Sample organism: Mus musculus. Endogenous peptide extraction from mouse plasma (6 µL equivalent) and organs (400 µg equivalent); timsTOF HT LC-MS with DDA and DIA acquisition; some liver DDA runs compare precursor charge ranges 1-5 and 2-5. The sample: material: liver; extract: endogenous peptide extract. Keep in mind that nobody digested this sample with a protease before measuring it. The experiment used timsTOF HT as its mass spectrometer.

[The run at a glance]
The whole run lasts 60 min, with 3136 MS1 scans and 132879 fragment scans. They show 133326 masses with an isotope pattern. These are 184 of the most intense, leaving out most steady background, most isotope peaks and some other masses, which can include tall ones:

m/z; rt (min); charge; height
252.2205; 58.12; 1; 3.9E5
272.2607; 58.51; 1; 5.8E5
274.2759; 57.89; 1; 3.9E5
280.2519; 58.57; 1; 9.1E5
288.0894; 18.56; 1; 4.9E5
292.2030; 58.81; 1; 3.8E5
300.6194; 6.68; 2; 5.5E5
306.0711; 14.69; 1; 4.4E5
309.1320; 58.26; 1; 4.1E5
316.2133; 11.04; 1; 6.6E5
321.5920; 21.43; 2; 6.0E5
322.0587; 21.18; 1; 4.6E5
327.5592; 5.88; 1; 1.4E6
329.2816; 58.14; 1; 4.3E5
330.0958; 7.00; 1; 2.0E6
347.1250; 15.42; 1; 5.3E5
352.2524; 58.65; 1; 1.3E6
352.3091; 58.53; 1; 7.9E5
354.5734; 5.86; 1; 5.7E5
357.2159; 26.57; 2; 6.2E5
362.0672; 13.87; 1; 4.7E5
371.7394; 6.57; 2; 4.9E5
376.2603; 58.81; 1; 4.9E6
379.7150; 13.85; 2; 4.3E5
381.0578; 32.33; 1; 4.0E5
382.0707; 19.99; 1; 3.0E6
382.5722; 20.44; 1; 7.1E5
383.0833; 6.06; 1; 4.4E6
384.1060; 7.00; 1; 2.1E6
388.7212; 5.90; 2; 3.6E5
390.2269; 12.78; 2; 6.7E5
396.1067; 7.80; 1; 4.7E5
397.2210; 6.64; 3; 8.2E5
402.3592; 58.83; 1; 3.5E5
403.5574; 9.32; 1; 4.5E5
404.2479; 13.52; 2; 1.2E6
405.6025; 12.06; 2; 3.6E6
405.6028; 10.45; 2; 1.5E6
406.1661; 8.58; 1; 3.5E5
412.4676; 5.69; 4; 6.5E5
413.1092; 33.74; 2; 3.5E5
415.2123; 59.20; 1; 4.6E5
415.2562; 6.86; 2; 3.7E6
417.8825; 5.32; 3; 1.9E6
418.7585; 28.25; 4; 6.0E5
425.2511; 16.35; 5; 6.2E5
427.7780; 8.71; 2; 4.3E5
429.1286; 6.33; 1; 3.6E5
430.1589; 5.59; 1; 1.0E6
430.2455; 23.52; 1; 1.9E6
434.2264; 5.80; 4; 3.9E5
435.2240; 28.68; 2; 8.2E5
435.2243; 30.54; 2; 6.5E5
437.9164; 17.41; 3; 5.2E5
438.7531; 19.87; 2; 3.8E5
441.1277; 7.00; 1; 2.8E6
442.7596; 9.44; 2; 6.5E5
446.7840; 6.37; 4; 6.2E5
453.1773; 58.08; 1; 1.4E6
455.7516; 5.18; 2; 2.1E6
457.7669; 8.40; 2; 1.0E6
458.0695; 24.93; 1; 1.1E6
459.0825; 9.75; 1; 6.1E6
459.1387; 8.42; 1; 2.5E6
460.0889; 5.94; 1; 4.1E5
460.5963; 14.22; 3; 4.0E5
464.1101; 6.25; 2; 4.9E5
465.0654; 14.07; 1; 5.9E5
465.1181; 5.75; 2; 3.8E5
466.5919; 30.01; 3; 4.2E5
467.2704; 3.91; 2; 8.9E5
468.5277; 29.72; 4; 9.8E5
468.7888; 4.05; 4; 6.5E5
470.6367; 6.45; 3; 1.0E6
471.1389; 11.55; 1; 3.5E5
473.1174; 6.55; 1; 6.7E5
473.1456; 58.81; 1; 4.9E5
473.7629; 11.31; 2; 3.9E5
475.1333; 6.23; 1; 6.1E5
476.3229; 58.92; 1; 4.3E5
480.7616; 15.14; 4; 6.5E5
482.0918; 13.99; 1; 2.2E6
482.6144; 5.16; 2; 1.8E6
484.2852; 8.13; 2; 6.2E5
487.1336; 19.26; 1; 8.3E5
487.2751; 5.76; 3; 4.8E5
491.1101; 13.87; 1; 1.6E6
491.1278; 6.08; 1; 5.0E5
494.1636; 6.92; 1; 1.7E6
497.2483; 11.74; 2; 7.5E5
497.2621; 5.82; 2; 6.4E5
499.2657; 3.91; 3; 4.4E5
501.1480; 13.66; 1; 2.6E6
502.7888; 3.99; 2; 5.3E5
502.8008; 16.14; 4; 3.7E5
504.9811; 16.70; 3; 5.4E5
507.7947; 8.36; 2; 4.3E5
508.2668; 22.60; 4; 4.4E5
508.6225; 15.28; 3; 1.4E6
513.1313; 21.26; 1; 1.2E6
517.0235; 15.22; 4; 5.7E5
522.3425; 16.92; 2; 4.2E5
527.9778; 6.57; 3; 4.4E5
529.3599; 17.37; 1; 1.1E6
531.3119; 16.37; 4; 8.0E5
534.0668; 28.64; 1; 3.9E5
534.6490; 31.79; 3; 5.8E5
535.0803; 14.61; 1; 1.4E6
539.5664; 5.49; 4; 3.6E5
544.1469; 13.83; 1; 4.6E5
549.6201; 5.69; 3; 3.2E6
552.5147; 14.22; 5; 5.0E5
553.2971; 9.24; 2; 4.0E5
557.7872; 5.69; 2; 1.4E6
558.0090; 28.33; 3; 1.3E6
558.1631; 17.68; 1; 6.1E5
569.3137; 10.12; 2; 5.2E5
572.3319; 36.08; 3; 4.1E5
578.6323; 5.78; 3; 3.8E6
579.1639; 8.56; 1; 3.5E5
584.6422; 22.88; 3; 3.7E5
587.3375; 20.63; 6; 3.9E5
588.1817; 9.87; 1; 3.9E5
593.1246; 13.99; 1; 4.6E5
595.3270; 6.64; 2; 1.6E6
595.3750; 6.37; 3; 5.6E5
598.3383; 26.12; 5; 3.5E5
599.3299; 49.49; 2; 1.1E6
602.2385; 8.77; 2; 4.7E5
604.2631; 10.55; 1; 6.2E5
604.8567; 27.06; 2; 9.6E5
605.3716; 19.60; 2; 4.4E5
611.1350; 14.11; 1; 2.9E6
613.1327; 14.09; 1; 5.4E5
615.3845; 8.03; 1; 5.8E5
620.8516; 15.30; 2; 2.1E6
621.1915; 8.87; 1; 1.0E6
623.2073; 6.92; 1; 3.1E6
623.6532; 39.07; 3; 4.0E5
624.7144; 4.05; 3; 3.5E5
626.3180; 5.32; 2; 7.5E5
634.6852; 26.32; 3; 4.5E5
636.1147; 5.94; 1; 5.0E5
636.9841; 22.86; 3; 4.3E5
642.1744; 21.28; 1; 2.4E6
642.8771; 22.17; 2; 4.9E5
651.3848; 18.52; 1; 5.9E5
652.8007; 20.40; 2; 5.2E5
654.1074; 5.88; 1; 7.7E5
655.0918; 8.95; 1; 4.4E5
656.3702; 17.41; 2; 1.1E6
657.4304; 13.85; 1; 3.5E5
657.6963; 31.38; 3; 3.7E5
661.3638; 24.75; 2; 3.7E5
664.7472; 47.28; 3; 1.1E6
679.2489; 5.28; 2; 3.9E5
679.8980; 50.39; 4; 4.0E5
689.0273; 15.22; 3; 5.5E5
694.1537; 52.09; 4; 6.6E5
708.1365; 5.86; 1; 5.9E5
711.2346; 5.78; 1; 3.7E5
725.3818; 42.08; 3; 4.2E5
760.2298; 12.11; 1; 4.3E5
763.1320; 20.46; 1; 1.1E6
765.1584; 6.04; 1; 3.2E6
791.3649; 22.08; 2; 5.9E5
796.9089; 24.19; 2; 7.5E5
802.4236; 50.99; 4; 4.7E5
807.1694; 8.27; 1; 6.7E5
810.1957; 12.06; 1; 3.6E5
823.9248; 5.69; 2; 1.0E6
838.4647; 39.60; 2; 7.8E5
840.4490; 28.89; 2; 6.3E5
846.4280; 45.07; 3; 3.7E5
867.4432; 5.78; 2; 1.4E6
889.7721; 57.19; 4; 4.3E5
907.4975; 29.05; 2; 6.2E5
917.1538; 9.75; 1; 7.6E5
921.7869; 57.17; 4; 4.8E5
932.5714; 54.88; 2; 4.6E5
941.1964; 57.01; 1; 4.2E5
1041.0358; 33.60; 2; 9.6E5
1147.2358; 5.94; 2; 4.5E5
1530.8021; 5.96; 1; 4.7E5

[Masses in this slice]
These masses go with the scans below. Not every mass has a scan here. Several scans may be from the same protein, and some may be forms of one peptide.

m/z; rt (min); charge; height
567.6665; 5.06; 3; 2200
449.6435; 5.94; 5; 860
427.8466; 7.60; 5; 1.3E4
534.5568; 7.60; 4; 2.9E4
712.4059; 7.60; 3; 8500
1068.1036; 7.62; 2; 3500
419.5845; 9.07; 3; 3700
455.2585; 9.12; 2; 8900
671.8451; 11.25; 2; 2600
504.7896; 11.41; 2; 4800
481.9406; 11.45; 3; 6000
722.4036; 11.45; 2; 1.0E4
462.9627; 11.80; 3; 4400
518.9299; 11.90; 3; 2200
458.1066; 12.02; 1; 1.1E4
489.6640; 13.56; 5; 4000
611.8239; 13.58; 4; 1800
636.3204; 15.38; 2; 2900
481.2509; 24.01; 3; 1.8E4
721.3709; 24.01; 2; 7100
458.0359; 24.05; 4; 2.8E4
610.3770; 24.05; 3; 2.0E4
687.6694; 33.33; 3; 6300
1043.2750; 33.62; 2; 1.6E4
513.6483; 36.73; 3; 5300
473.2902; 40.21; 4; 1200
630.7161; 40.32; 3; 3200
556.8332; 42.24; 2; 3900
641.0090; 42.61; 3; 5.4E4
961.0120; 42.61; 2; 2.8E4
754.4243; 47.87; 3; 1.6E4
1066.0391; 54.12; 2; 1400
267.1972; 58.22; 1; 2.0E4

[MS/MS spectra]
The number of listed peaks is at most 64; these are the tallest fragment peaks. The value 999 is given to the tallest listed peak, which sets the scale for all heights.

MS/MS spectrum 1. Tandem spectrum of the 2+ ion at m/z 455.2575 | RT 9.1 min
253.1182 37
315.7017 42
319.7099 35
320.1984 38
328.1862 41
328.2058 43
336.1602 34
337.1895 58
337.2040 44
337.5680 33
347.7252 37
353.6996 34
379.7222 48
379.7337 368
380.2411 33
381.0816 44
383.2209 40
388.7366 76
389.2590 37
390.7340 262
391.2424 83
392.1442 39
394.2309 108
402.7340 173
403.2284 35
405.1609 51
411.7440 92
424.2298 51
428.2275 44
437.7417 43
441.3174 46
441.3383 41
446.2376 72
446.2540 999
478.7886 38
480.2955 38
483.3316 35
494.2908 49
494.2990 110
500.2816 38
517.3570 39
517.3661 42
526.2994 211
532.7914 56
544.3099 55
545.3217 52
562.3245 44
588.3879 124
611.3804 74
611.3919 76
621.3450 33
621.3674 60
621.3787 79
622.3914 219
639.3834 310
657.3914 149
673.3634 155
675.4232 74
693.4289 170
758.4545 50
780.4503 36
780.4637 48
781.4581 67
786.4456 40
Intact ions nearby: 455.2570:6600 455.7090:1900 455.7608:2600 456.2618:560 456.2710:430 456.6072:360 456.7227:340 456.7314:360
Ion assignments: precursor-H2O++ 446.2540, b6-H2O 639.3834, y7++ 390.7340, y5 622.3914, b5-H2O 526.2994, b7++ 402.7340, y6 693.4289, b6 657.3914, y4 494.2990, y6-H2O 675.4232, b5 544.3099, y7 780.4637, internal AKKI 441.3174, b7-H2O 786.4456, b6-H2O++ 320.1984, y2 253.1182
Possible peptides:
* ESAKKIFS (secure)

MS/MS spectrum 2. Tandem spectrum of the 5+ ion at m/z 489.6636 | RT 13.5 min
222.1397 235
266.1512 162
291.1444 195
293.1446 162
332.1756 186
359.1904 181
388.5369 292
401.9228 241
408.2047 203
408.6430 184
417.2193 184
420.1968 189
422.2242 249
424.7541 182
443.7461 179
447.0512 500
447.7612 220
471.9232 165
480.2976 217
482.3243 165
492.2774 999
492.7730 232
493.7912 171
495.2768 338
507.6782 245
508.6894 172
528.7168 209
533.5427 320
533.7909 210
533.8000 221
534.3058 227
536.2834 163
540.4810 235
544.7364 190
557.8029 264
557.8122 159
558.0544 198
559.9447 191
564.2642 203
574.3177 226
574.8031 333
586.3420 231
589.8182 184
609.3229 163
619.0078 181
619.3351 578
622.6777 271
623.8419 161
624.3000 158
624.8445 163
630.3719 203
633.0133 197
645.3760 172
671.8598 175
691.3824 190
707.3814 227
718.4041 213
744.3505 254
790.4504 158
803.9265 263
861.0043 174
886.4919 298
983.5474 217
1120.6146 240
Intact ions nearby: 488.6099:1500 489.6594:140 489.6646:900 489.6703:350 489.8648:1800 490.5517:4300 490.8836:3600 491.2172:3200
Ion assignments: y10++ 492.2774, y6 619.3351, y9 886.4919, y16++ 803.9265, y11 1120.6146, y10 983.5474, y7 718.4041, y4 420.1968, internal ETK 359.1904, y9++ 443.7461, y16+++ 536.2834, b18+++ 609.3229, y13++ 624.8445, internal PPA 266.1512
Possible peptides:
* [Acetyl]-SSPPEGKLETKAGHPPAVKAGGMR (probable)

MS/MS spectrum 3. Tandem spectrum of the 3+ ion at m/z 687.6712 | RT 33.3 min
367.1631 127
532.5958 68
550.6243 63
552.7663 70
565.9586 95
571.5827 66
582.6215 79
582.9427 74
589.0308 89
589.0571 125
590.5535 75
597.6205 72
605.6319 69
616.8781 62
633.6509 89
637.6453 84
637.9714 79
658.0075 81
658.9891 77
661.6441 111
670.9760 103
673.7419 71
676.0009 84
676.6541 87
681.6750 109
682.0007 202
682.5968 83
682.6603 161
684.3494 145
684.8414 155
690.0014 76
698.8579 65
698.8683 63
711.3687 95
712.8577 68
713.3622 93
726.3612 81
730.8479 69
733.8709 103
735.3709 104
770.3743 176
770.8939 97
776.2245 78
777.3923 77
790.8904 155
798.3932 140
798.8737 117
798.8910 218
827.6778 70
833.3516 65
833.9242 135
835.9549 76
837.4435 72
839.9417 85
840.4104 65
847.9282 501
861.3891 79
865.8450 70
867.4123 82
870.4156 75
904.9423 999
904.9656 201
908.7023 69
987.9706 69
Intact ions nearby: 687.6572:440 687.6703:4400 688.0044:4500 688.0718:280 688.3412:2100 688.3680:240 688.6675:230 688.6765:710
Ion assignments: b15++ 904.9423, b14++ 847.9282, b13++ isotope 798.8910, precursor-NH3+++ 682.0007, b13++ 798.3932, y3 367.1631, precursor-H2O+++ 681.6750, b11++ isotope 713.3622, b11++ 712.8577
Possible peptides:
* DLPKNWDWRNVNGVNYA (probable)

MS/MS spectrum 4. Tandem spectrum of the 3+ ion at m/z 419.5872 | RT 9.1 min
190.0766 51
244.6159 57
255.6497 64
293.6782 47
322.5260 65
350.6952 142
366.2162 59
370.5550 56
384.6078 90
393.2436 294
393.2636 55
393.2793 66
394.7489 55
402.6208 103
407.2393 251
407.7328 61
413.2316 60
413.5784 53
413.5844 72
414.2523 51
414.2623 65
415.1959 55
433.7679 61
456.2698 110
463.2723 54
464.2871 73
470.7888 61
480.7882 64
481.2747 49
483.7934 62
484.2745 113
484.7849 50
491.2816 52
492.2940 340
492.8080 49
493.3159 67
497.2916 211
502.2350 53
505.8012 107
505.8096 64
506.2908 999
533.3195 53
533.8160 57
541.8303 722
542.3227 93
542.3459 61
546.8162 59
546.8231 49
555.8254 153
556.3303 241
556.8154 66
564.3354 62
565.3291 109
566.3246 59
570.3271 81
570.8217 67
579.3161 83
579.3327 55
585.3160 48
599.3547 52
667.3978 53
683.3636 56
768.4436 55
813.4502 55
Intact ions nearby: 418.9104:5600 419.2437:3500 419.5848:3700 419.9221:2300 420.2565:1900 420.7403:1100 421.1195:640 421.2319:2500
Ion assignments: b9++ 506.2908, b7++ 407.2393, b9-H2O++ 497.2916, b10++ 555.8254, b6++ 350.6952, precursor-H2O+++ 413.5844, b10-H2O++ 546.8162, b6-NH3 683.3636, b5++ 293.6782
Possible peptides:
* RSRVSNLPTVK (probable)

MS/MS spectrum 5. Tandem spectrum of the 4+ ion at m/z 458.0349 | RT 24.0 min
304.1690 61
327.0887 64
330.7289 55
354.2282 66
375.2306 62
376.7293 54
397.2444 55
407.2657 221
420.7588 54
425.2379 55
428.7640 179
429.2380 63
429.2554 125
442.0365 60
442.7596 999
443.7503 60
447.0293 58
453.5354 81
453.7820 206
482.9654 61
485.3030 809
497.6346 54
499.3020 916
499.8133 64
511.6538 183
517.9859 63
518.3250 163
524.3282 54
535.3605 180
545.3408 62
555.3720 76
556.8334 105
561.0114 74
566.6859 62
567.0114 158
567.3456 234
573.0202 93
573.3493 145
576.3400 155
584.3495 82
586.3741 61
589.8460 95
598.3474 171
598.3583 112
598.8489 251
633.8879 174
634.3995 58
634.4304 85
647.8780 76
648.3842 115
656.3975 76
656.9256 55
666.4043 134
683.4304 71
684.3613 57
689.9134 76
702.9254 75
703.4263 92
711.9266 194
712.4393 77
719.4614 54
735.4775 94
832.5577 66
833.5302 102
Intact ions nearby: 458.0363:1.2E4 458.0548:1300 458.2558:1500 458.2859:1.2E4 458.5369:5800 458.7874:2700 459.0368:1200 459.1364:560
Ion assignments: b8++ 442.7596, b9++ 499.3020, b11++ isotope 598.8489, b5-NH3 567.3456, y3 407.2657, precursor-NH3++++ 453.7820, b13++ 711.9266, y4 535.3605, b11++ 598.3474, y4-NH3 518.3250, b6-NH3 666.4043, b12++ isotope 648.3842, b11-NH3++ 589.8460, y6 735.4775, b13-NH3++ 703.4263, y5 634.4304, precursor-H2O++++ 453.5354, b12++ 647.8780, b13-H2O++ 702.9254, b6 683.4304, b15+++ 566.6859, b7-H2O++ 376.7293
Possible peptides:
* ALRSRVSNLPTVKKFL (secure)

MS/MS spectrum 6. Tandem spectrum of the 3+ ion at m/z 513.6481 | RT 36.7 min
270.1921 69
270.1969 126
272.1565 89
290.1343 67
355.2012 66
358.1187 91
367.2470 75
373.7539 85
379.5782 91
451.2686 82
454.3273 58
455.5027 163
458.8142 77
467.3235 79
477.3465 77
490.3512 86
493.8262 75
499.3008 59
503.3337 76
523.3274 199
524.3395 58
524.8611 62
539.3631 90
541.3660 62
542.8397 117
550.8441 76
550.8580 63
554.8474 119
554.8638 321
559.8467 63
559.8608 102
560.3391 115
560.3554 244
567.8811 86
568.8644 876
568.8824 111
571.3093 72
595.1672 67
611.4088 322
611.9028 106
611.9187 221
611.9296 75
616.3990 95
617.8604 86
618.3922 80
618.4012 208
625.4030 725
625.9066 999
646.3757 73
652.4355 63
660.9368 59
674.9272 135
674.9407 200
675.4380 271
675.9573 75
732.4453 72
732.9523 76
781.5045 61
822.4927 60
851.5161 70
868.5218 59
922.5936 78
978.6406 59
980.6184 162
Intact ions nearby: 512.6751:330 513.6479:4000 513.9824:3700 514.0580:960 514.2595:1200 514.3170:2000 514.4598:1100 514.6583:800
Ion assignments: b12++ isotope 625.9066, b11++ 568.8644, b12++ 625.4030, b13++ isotope 675.4380, b11-NH3++ 560.3554, b13++ 674.9407, b5 523.3274, b11-H2O++ 559.8608, b12-H2O++ 616.3990, b7-H2O++ 373.7539, b14++ isotope 732.9523, b3 367.2470, b14++ 732.4453, b2 270.1921, y3 290.1343, b9 978.6406, b10-H2O++ 524.3395
Possible peptides:
* LRPGVKLTLSALVDG (secure)

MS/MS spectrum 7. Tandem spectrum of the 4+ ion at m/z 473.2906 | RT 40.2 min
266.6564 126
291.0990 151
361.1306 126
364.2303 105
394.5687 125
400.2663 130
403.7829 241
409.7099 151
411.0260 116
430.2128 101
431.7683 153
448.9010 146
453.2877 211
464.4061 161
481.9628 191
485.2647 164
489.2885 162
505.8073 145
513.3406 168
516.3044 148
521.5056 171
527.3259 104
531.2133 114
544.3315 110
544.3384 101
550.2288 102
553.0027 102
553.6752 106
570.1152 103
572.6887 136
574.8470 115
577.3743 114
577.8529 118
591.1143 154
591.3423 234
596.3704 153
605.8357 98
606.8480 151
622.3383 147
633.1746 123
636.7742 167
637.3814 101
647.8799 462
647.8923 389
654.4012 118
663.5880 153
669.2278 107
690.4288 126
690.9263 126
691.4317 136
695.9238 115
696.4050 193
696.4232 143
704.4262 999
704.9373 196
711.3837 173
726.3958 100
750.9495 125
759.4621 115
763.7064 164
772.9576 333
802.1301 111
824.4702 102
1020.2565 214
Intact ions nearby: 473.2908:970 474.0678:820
Ion assignments: b12++ 704.4262, b11++ 647.8799, b13++ 772.9576, b10++ 591.3423, b8++ 453.2877, y5 596.3704, b12-NH3++ isotope 696.4232, b10+++ 394.5687, b12-NH3++ 695.9238
Possible peptides:
* TVRIVKHAFEIIHLLT (probable)

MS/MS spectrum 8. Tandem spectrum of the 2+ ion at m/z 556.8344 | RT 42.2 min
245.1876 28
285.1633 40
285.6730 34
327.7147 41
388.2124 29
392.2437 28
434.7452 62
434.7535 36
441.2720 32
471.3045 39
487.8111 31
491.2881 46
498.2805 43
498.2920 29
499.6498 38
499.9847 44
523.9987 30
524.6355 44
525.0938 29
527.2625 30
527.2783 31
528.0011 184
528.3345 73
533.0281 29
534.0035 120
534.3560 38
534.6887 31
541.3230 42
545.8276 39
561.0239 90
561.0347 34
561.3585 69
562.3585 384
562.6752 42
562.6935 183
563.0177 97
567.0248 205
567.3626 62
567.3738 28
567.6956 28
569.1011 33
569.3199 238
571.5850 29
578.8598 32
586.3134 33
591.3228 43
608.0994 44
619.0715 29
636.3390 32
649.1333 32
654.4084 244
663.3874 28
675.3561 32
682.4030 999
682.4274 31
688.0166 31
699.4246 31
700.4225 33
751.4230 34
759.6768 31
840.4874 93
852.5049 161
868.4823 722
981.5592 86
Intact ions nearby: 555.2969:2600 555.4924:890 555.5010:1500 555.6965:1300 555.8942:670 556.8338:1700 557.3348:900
Ion assignments: b6 682.4030, b7 868.4823, a6 654.4084, b5 569.3199, a7 840.4874, b8 981.5592, b7++ 434.7452, b8++ 491.2881, b4 498.2805, a5 541.3230, b5++ 285.1633, y2 245.1876
Possible peptides:
* RVNQAIWLL (favoured)

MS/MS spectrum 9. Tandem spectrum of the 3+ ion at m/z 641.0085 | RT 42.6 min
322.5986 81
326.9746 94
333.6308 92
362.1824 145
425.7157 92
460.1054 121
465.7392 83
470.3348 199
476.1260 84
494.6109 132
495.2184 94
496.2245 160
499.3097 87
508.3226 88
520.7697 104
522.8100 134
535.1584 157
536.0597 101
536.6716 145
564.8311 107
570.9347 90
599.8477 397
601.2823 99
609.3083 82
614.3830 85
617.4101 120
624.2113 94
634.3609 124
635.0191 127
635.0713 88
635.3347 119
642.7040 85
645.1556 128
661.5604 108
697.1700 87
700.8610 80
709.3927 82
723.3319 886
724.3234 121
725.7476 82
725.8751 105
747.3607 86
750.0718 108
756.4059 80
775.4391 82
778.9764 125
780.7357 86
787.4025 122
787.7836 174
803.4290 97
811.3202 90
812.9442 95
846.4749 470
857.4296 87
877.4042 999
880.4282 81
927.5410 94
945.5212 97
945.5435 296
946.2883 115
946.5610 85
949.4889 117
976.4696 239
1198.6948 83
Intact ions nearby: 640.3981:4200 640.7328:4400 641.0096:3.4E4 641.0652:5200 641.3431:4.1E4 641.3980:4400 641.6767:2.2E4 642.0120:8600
Ion assignments: b8 877.4042, b6 723.3319, y7 846.4749, y11++ 599.8477, y8 945.5435, b9 976.4696, y4 470.3348, y9++ 522.8100, y5 617.4101, precursor-NH3+++ 635.3347, b4 495.2184, y8-H2O 927.5410, y11 1198.6948
Possible peptides:
* HVEELDPGVVDNFPLLK (probable)

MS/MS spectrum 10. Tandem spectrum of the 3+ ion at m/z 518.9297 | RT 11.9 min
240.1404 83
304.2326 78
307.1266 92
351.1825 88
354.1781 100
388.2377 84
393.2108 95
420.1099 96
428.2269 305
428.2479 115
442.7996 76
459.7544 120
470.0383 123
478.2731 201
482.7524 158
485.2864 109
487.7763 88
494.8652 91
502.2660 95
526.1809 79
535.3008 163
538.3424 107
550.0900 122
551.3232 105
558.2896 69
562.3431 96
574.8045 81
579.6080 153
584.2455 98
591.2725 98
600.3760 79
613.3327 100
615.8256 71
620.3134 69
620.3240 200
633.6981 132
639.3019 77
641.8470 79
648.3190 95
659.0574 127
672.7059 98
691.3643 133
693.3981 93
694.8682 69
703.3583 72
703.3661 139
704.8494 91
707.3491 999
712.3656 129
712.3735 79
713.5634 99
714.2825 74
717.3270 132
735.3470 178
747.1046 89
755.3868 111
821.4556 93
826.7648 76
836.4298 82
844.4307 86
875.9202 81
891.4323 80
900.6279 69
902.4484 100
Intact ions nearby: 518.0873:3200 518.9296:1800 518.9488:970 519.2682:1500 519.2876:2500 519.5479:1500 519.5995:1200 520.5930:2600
Ion assignments: y6 707.3491, b4 428.2269, b7 735.3470, y9++ 482.7524, b13++ 703.3661, b7-H2O 717.3270, y6++ 354.1781, b6 648.3190, b11++ 574.8045, y5 620.3134
Possible peptides:
* RVGDYGSLSGREKM (secure)

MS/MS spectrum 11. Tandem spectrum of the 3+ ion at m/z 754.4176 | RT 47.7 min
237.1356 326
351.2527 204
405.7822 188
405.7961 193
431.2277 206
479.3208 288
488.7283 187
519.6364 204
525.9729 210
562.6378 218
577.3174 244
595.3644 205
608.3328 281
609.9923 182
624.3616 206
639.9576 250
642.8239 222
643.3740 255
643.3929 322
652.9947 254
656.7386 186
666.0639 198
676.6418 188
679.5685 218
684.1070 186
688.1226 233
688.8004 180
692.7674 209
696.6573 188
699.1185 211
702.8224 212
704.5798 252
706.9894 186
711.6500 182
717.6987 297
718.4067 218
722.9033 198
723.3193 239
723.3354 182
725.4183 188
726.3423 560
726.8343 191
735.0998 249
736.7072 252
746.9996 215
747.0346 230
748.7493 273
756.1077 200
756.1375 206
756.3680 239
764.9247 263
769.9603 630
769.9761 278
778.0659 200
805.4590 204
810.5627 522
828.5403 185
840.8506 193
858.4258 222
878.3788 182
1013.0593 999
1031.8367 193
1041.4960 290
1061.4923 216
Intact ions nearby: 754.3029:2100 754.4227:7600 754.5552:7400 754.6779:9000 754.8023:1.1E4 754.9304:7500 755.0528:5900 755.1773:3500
Relative to scan 9, the neutral mass is about 340.23 Da heavier. The peaks in common include that scan's b6. Shifted by that mass, divided by the ion's charge: that scan's y4 to 810.5627 (y7 here), y11++ to 769.9603 (y14++ here).
Ion assignments: y18++ 1013.0593, y14++ 769.9603, b13++ 726.3423, y7 810.5627, b2 237.1356, y11++ 643.3929, y8++ 479.3208, precursor-NH3+++ 748.7493, y7++ 405.7822, b6 723.3354
Possible peptides:
* HVEELDPGVVDNFPLLKALR (probable)

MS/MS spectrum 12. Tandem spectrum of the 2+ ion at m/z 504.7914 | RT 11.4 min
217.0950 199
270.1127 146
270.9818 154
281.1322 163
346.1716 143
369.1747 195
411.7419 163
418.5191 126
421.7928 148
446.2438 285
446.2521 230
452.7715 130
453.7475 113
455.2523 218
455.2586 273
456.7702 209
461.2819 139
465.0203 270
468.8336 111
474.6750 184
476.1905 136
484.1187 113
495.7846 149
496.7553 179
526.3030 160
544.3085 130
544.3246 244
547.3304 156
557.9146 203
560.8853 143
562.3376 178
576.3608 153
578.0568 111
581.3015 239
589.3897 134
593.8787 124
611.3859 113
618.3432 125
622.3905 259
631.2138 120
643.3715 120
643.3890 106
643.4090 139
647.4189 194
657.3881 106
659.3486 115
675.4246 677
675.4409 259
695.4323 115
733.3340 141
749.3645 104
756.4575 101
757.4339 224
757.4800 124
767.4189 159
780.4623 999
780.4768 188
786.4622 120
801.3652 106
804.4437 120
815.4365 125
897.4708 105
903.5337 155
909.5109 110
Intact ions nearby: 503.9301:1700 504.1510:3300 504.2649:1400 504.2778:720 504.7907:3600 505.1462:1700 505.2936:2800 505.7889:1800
Relative to scan 1, this peptide measures about 99.07 Da heavier. Shared peaks include scan 1's y5 and y7. Moved by the same mass: scan 1's b5 to 643.3715 (b6 here), b6 to 756.4575 (b7 here).
Ion assignments: y7 780.4623, y6-H2O 675.4246, y8++ 455.2586, y5 622.3905, y8-H2O++ 446.2521, b4-H2O 369.1747, b8 903.5337, precursor-H2O++ 495.7846, b6 643.3715, y8 909.5109, b7 756.4575
Possible peptides:
* VESAKKIFS (secure)

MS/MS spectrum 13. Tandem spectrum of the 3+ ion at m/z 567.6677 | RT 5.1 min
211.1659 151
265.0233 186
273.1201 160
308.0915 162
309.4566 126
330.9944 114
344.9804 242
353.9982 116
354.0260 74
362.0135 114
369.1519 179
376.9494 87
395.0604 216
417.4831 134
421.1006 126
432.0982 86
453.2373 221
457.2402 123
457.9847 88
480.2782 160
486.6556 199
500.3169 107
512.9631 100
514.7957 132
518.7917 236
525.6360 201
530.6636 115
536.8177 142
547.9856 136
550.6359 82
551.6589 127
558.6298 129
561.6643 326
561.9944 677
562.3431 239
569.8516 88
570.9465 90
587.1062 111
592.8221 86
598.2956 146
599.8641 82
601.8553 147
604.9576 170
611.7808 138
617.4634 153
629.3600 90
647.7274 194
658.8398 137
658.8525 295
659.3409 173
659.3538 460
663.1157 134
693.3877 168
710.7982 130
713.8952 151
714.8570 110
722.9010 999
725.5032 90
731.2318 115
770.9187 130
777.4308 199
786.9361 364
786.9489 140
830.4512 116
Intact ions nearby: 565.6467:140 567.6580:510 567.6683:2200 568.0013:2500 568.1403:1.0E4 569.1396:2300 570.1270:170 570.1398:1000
Ion assignments: y12++ 722.9010, precursor-NH3+++ 561.9944, y11++ isotope 659.3538, precursor-H2O+++ 561.6643, y11++ 658.8525, y8++ 480.2782, y12-H2O++ 713.8952, y9++ 536.8177, y13++ 786.9489, b4 500.3169, b5 629.3600, y10-NH3++ 592.8221
Possible peptides:
* KKKDELERVAKSNR (probable)

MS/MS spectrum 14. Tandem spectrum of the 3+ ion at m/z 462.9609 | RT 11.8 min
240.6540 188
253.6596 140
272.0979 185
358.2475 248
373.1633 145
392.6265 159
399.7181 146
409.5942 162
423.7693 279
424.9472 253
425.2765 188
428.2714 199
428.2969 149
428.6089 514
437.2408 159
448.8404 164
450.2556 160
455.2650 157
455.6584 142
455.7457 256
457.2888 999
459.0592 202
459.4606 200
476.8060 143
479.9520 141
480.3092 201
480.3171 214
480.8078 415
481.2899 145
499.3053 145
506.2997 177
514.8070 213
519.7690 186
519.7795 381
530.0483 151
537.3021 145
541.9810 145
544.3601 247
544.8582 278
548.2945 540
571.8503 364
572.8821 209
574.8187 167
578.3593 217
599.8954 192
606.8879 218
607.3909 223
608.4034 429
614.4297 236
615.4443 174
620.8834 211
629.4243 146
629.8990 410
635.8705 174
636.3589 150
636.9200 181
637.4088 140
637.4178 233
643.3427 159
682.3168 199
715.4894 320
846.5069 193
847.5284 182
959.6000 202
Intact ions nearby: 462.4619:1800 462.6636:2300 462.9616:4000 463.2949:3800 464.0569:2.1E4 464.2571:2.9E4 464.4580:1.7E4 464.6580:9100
Ion assignments: precursor-NH3+++ 457.2888, y10++ 608.4034, y6 715.4894, y7++ 423.7693, y9++ isotope 544.8582, y11+++ 424.9472, y6++ 358.2475, y9++ 544.3601, y5 614.4297, y11++ isotope 637.4178, b9++ 514.8070, b11++ 620.8834, y8 959.6000, y8++ 480.3092, y7 846.5069, y10-NH3++ 599.8954, y11++ 636.9200, b9-NH3++ 506.2997
Possible peptides:
* NGKKLMTVRIVK (secure)

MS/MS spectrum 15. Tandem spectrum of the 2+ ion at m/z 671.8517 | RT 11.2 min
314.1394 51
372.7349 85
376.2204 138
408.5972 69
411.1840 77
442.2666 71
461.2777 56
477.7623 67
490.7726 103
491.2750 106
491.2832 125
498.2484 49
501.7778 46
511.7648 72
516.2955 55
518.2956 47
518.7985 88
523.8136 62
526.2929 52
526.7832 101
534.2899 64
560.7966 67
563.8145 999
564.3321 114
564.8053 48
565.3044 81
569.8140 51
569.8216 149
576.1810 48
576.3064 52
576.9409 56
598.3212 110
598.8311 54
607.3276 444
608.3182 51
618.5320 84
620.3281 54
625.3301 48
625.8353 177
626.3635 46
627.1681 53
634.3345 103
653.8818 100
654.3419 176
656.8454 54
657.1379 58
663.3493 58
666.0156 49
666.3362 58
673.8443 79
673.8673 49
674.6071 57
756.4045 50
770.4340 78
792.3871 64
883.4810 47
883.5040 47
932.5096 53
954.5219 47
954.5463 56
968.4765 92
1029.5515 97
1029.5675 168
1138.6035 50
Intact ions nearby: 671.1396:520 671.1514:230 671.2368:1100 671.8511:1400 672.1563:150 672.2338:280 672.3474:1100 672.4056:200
Ion assignments: y11++ 563.8145, y12++ 607.3276, y4 376.2204, y12-H2O++ 598.3212, b12++ 634.3345, y10 1029.5515, b4 411.1840, y9 932.5096, b3 314.1394, b12-H2O++ 625.3301
Possible peptides:
* [Acetyl]-SSPPEGKLETKAG (secure)

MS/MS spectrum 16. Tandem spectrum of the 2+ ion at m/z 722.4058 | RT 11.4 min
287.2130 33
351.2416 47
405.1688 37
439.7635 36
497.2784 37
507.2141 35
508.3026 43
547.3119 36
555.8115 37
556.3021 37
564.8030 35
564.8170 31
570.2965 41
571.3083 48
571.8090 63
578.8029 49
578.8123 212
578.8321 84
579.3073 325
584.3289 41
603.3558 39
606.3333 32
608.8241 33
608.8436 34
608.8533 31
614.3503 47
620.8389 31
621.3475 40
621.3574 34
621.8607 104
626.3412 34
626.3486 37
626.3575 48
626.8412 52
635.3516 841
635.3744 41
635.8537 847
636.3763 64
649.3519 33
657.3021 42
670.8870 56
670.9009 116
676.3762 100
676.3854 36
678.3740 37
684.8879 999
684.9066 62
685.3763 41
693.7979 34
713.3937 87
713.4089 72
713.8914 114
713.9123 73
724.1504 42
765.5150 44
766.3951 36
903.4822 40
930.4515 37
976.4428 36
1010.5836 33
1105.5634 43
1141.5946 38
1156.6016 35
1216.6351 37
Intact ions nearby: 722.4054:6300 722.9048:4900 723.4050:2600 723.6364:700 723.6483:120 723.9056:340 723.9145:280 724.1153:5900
Ion assignments: b12++ 684.8879, b11++ isotope 635.8537, b11++ 635.3516, b10++ 578.8123, precursor-NH3++ 713.8914, b12-NH3++ 676.3762, precursor-H2O++ 713.3937, b11-NH3++ 626.8412, b10-NH3++ 570.2965, b9++ 497.2784, y11 1216.6351, b11-H2O++ 626.3486, b8++ 439.7635, b10 1156.6016, y12-H2O++ 649.3519, y11++ 608.8241
Possible peptides:
* KVLKSHGQDYLVG (secure)

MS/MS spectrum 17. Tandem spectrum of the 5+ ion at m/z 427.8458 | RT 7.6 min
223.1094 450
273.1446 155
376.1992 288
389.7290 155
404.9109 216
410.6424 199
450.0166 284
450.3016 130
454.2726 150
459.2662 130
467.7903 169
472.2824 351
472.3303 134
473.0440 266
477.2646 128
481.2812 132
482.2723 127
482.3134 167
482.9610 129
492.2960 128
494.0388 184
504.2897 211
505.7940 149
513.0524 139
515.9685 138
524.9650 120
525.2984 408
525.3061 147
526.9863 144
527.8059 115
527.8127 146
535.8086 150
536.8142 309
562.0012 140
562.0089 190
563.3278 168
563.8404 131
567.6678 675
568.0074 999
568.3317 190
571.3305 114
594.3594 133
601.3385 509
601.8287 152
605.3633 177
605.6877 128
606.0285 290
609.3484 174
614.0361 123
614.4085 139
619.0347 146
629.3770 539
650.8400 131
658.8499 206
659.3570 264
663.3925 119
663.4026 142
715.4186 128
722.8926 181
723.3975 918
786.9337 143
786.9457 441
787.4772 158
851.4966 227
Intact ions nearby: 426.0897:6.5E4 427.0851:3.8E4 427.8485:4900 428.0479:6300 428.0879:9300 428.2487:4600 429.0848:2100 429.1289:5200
Compared with scan 13, this peptide measures about 434.21 Da heavier. The peaks in common include that scan's y9++, y11++, y12++ and y13++.
Ion assignments: y14+++ isotope 568.0074, y14+++ 567.6678, y10++ 601.3385, a2 223.1094, y13++ 786.9457, y9++ 536.8142, y3 376.1992, y11++ isotope 659.3570, y4 504.2897, y11++ 658.8499, y12++ 722.8926, y15+++ 605.3633, b5 563.3278, y9-H2O++ 527.8127, b8-NH3++ 459.2662, y12+++ 482.2723, y13+++ 524.9650
Possible peptides:
* SYAIKKKDELERVAKSNR (secure)

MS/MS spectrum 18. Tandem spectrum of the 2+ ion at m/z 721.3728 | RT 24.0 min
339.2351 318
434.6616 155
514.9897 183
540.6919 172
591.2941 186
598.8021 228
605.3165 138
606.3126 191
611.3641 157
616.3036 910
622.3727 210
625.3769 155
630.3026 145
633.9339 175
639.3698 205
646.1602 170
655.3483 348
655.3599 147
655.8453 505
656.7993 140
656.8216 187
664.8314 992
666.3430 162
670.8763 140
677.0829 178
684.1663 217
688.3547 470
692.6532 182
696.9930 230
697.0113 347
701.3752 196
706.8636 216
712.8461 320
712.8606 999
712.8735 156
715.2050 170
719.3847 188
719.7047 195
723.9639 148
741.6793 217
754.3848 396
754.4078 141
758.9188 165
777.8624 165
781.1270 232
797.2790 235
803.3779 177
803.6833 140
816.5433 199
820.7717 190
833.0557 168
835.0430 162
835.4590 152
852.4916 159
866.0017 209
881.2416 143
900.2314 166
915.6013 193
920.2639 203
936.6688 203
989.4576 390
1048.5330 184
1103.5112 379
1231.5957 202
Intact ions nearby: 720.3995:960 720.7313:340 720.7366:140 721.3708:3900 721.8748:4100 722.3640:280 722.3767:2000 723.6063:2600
Ion assignments: precursor-NH3++ 712.8606, y10++ 664.8314, y9++ 616.3036, b10++ isotope 655.8453, y5 688.3547, b6 754.3848, y7 989.4576, y8 1103.5112, b10++ 655.3483, b3 339.2351, b5 639.3698, y9 1231.5957, y6 803.3779, a5 611.3641
Possible peptides:
* LPKNWDWRNVN (secure)

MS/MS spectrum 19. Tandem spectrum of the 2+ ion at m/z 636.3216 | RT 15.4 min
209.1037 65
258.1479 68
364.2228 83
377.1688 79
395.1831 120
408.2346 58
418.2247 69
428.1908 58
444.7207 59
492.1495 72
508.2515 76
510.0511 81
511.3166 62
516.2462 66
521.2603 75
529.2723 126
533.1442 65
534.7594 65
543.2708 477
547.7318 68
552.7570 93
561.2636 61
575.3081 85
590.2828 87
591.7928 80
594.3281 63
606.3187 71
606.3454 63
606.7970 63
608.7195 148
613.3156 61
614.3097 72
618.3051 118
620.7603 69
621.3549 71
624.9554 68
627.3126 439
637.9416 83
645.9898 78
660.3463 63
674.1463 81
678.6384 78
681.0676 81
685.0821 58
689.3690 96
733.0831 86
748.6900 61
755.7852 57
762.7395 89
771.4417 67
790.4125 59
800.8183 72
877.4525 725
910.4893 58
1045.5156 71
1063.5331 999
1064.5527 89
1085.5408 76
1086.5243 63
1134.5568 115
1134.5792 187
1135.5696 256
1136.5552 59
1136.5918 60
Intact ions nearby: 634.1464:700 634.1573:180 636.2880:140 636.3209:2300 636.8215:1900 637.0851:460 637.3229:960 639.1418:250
Ion assignments: y9 1063.5331, y8 877.4525, b9++ 543.2708, precursor-H2O++ 627.3126, y10 1134.5792, b3 395.1831, y6 689.3690, b10++ 591.7928, b3-H2O 377.1688, b9 1085.5408, y9-H2O 1045.5156, y3 258.1479, b9-NH3++ 534.7594, b2 209.1037, y7 790.4125
Possible peptides:
* HAWSTFRQAPA (secure)

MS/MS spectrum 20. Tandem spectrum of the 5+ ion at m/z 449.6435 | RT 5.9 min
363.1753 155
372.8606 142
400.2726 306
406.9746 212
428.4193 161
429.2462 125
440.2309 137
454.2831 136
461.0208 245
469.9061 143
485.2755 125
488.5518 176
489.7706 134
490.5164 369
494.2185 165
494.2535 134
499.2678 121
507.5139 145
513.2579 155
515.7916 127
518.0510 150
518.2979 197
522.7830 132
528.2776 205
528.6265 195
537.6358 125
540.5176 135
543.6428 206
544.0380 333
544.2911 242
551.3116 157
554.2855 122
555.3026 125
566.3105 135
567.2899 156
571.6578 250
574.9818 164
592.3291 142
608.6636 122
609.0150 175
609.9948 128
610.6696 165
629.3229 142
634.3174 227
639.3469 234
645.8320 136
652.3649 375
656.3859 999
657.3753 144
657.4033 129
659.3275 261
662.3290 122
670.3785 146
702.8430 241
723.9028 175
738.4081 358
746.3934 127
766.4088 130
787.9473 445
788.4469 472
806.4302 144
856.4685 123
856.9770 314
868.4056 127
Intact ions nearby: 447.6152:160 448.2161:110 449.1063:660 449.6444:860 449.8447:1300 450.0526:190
Ion assignments: y5 656.3859, y13++ isotope 788.4469, y13++ 787.9473, y16+++ 652.3649, y12++ 738.4081, y3 400.2726, y5-NH3 639.3469, y14++ 856.4685
Possible peptides:
* ASMDKHVSPRTQHIQQPRK (probable)

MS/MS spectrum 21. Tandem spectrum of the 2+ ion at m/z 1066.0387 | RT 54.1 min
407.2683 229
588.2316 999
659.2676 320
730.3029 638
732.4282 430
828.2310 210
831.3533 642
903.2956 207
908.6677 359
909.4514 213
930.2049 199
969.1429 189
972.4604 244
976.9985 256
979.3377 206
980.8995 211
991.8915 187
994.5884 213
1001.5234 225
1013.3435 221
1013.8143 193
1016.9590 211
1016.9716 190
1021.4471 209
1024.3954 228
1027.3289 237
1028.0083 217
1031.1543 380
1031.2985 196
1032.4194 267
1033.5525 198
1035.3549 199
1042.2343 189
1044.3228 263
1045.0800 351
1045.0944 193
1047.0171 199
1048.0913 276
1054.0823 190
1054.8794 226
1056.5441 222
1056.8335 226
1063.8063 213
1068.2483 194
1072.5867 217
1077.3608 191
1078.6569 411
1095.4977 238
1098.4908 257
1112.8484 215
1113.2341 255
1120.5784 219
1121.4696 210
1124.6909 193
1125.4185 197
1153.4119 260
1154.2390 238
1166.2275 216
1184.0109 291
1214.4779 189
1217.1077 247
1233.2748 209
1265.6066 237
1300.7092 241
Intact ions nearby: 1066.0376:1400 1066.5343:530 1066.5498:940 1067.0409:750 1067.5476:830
Ion assignments: b4 588.2316, b7 831.3533, b6 730.3029, y6 732.4282, b5 659.2676, b10 1098.4908, y12 1300.7092, y3 407.2683, y9 1033.5525
Possible peptides:
* [Acetyl]-TEWEAATPAVAETPDIKLF (probable)

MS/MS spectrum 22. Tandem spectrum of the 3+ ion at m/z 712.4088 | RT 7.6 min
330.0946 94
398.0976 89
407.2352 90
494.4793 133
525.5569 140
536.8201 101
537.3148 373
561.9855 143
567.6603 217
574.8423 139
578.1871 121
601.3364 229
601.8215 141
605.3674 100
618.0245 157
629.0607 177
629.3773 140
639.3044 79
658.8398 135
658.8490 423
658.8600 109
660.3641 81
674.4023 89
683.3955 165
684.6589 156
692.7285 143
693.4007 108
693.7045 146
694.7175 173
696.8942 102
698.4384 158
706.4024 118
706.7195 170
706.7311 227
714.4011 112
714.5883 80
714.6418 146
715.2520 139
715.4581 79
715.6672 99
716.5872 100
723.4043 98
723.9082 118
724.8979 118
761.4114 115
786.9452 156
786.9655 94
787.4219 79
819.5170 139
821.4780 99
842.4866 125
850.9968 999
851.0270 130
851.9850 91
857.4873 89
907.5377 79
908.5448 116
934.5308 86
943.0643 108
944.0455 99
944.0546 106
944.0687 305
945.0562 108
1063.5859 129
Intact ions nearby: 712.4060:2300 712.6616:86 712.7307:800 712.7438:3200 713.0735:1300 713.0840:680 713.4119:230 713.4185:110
The same neutral mass as scan 17, in a different charge state and at about the same time. Shared peaks include scan 17's y9++, y10++, y11++ and y13++.
Ion assignments: y14++ 850.9968, y11++ 658.8490, y10++ 601.3364, precursor-NH3+++ 706.7311, y17+++ 683.3955, y13++ 786.9452, b7 819.5170, b9 1063.5859, y14-NH3++ 842.4866, precursor-H2O+++ 706.4024, y12-NH3++ 714.4011, y16++ 943.0643, y9++ 536.8201, y7-NH3++ 407.2352, y6 674.4023, b8 934.5308, y15++ 907.5377
Possible peptides:
* SYAIKKKDELERVAKSNR (probable)

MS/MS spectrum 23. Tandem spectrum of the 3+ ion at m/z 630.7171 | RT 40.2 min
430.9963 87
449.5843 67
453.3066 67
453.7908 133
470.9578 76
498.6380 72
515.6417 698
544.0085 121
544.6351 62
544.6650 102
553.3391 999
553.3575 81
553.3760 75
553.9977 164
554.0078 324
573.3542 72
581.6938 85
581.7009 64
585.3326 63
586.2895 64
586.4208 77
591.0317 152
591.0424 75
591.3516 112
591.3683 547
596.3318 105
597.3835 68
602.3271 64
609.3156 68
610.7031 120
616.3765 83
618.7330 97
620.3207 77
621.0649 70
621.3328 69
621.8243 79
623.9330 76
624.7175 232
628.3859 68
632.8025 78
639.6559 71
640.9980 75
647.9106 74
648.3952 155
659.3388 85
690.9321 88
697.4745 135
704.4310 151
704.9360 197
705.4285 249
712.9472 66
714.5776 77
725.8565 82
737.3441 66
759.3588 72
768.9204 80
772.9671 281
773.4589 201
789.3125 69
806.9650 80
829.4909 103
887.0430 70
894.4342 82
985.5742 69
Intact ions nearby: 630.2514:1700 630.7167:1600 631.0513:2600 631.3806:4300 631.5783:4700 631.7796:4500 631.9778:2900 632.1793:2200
The same neutral mass as scan 7, at another charge and at about the same time. The peaks in common include that scan's b10++, b12++ and b13++.
Ion assignments: b13++ 772.9671, precursor-H2O+++ 624.7175, b12++ isotope 704.9360, b12++ 704.4310, b6 697.4745, b10++ 591.3516, b14++ 829.4909, y8 985.5742
Possible peptides:
* TVRIVKHAFEIIHLLT (probable)

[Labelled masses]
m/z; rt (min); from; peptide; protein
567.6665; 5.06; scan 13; KKKDELERVAKSNR; Rps5
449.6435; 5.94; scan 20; ASMDKHVSPRTQHIQQPRK; Dap
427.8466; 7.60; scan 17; SYAIKKKDELERVAKSNR; Rps5
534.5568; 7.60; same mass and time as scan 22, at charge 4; SYAIKKKDELERVAKSNR; Rps5
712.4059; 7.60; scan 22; SYAIKKKDELERVAKSNR; Rps5
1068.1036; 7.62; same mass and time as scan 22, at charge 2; SYAIKKKDELERVAKSNR; Rps5
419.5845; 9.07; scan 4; RSRVSNLPTVK; Gsta3
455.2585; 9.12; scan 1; ESAKKIFS; Gsta3
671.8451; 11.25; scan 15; [Acetyl]-SSPPEGKLETKAG; Dap
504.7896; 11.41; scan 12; VESAKKIFS; Gsta3
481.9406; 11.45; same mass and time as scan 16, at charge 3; KVLKSHGQDYLVG; Gsta3 (or a close relative)
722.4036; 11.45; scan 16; KVLKSHGQDYLVG; Gsta3 (or a close relative)
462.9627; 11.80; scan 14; NGKKLMTVRIVK; Rps5
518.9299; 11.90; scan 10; RVGDYGSLSGREKM; Ctsz
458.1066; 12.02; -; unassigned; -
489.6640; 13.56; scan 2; [Acetyl]-SSPPEGKLETKAGHPPAVKAGGMR; Dap
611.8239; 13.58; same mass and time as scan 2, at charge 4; [Acetyl]-SSPPEGKLETKAGHPPAVKAGGMR; Dap
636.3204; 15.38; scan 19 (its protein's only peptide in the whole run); HAWSTFRQAPA; Flii (rests on one peptide)
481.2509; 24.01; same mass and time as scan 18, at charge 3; LPKNWDWRNVN; Ctsz
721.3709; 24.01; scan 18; LPKNWDWRNVN; Ctsz
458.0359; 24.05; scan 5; ALRSRVSNLPTVKKFL; Gsta3
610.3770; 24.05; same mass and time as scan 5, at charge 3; ALRSRVSNLPTVKKFL; Gsta3
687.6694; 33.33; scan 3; DLPKNWDWRNVNGVNYA; Ctsz
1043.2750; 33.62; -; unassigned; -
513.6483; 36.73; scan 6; LRPGVKLTLSALVDG; Vdac2
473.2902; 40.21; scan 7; TVRIVKHAFEIIHLLT; Rps5
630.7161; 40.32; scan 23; TVRIVKHAFEIIHLLT; Rps5
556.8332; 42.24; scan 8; RVNQAIWLL (uncertain); Rps5, if the peptide is right
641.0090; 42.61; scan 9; HVEELDPGVVDNFPLLK; Gsta3
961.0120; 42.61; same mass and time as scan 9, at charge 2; HVEELDPGVVDNFPLLK; Gsta3
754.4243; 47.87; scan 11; HVEELDPGVVDNFPLLKALR; Gsta3
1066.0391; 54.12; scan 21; [Acetyl]-TEWEAATPAVAETPDIKLF; Rps5
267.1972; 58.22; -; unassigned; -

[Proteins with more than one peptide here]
- Scans 1, 4, 5, 9, 11, 12 and 16: 7 peptides of Glutathione S-transferase A3 (Gsta3, P30115). These scans cover residues 138-150, 166-198 and 213-221 of its 221 residues. 1 of the peptides could also come from a close relative.
- Scans 2, 15 and 20: 3 peptides of Death-associated protein 1 (Dap, Q91XC8). These scans cover residues 2-25 and 84-102 of its 102 residues.
- Scans 3, 10 and 18: 3 peptides of Cathepsin Z (Ctsz, Q9WUU7). These scans cover residues 63-79 and 191-204 of its 306 residues.
- Scans 7, 13, 14, 17, 21, 22 and 23: 5 peptides of Small ribosomal subunit protein uS7 (Rps5, P97461). These scans cover residues 2-20, 83-104 and 187-204 of its 204 residues. Scan 8 may belong here too.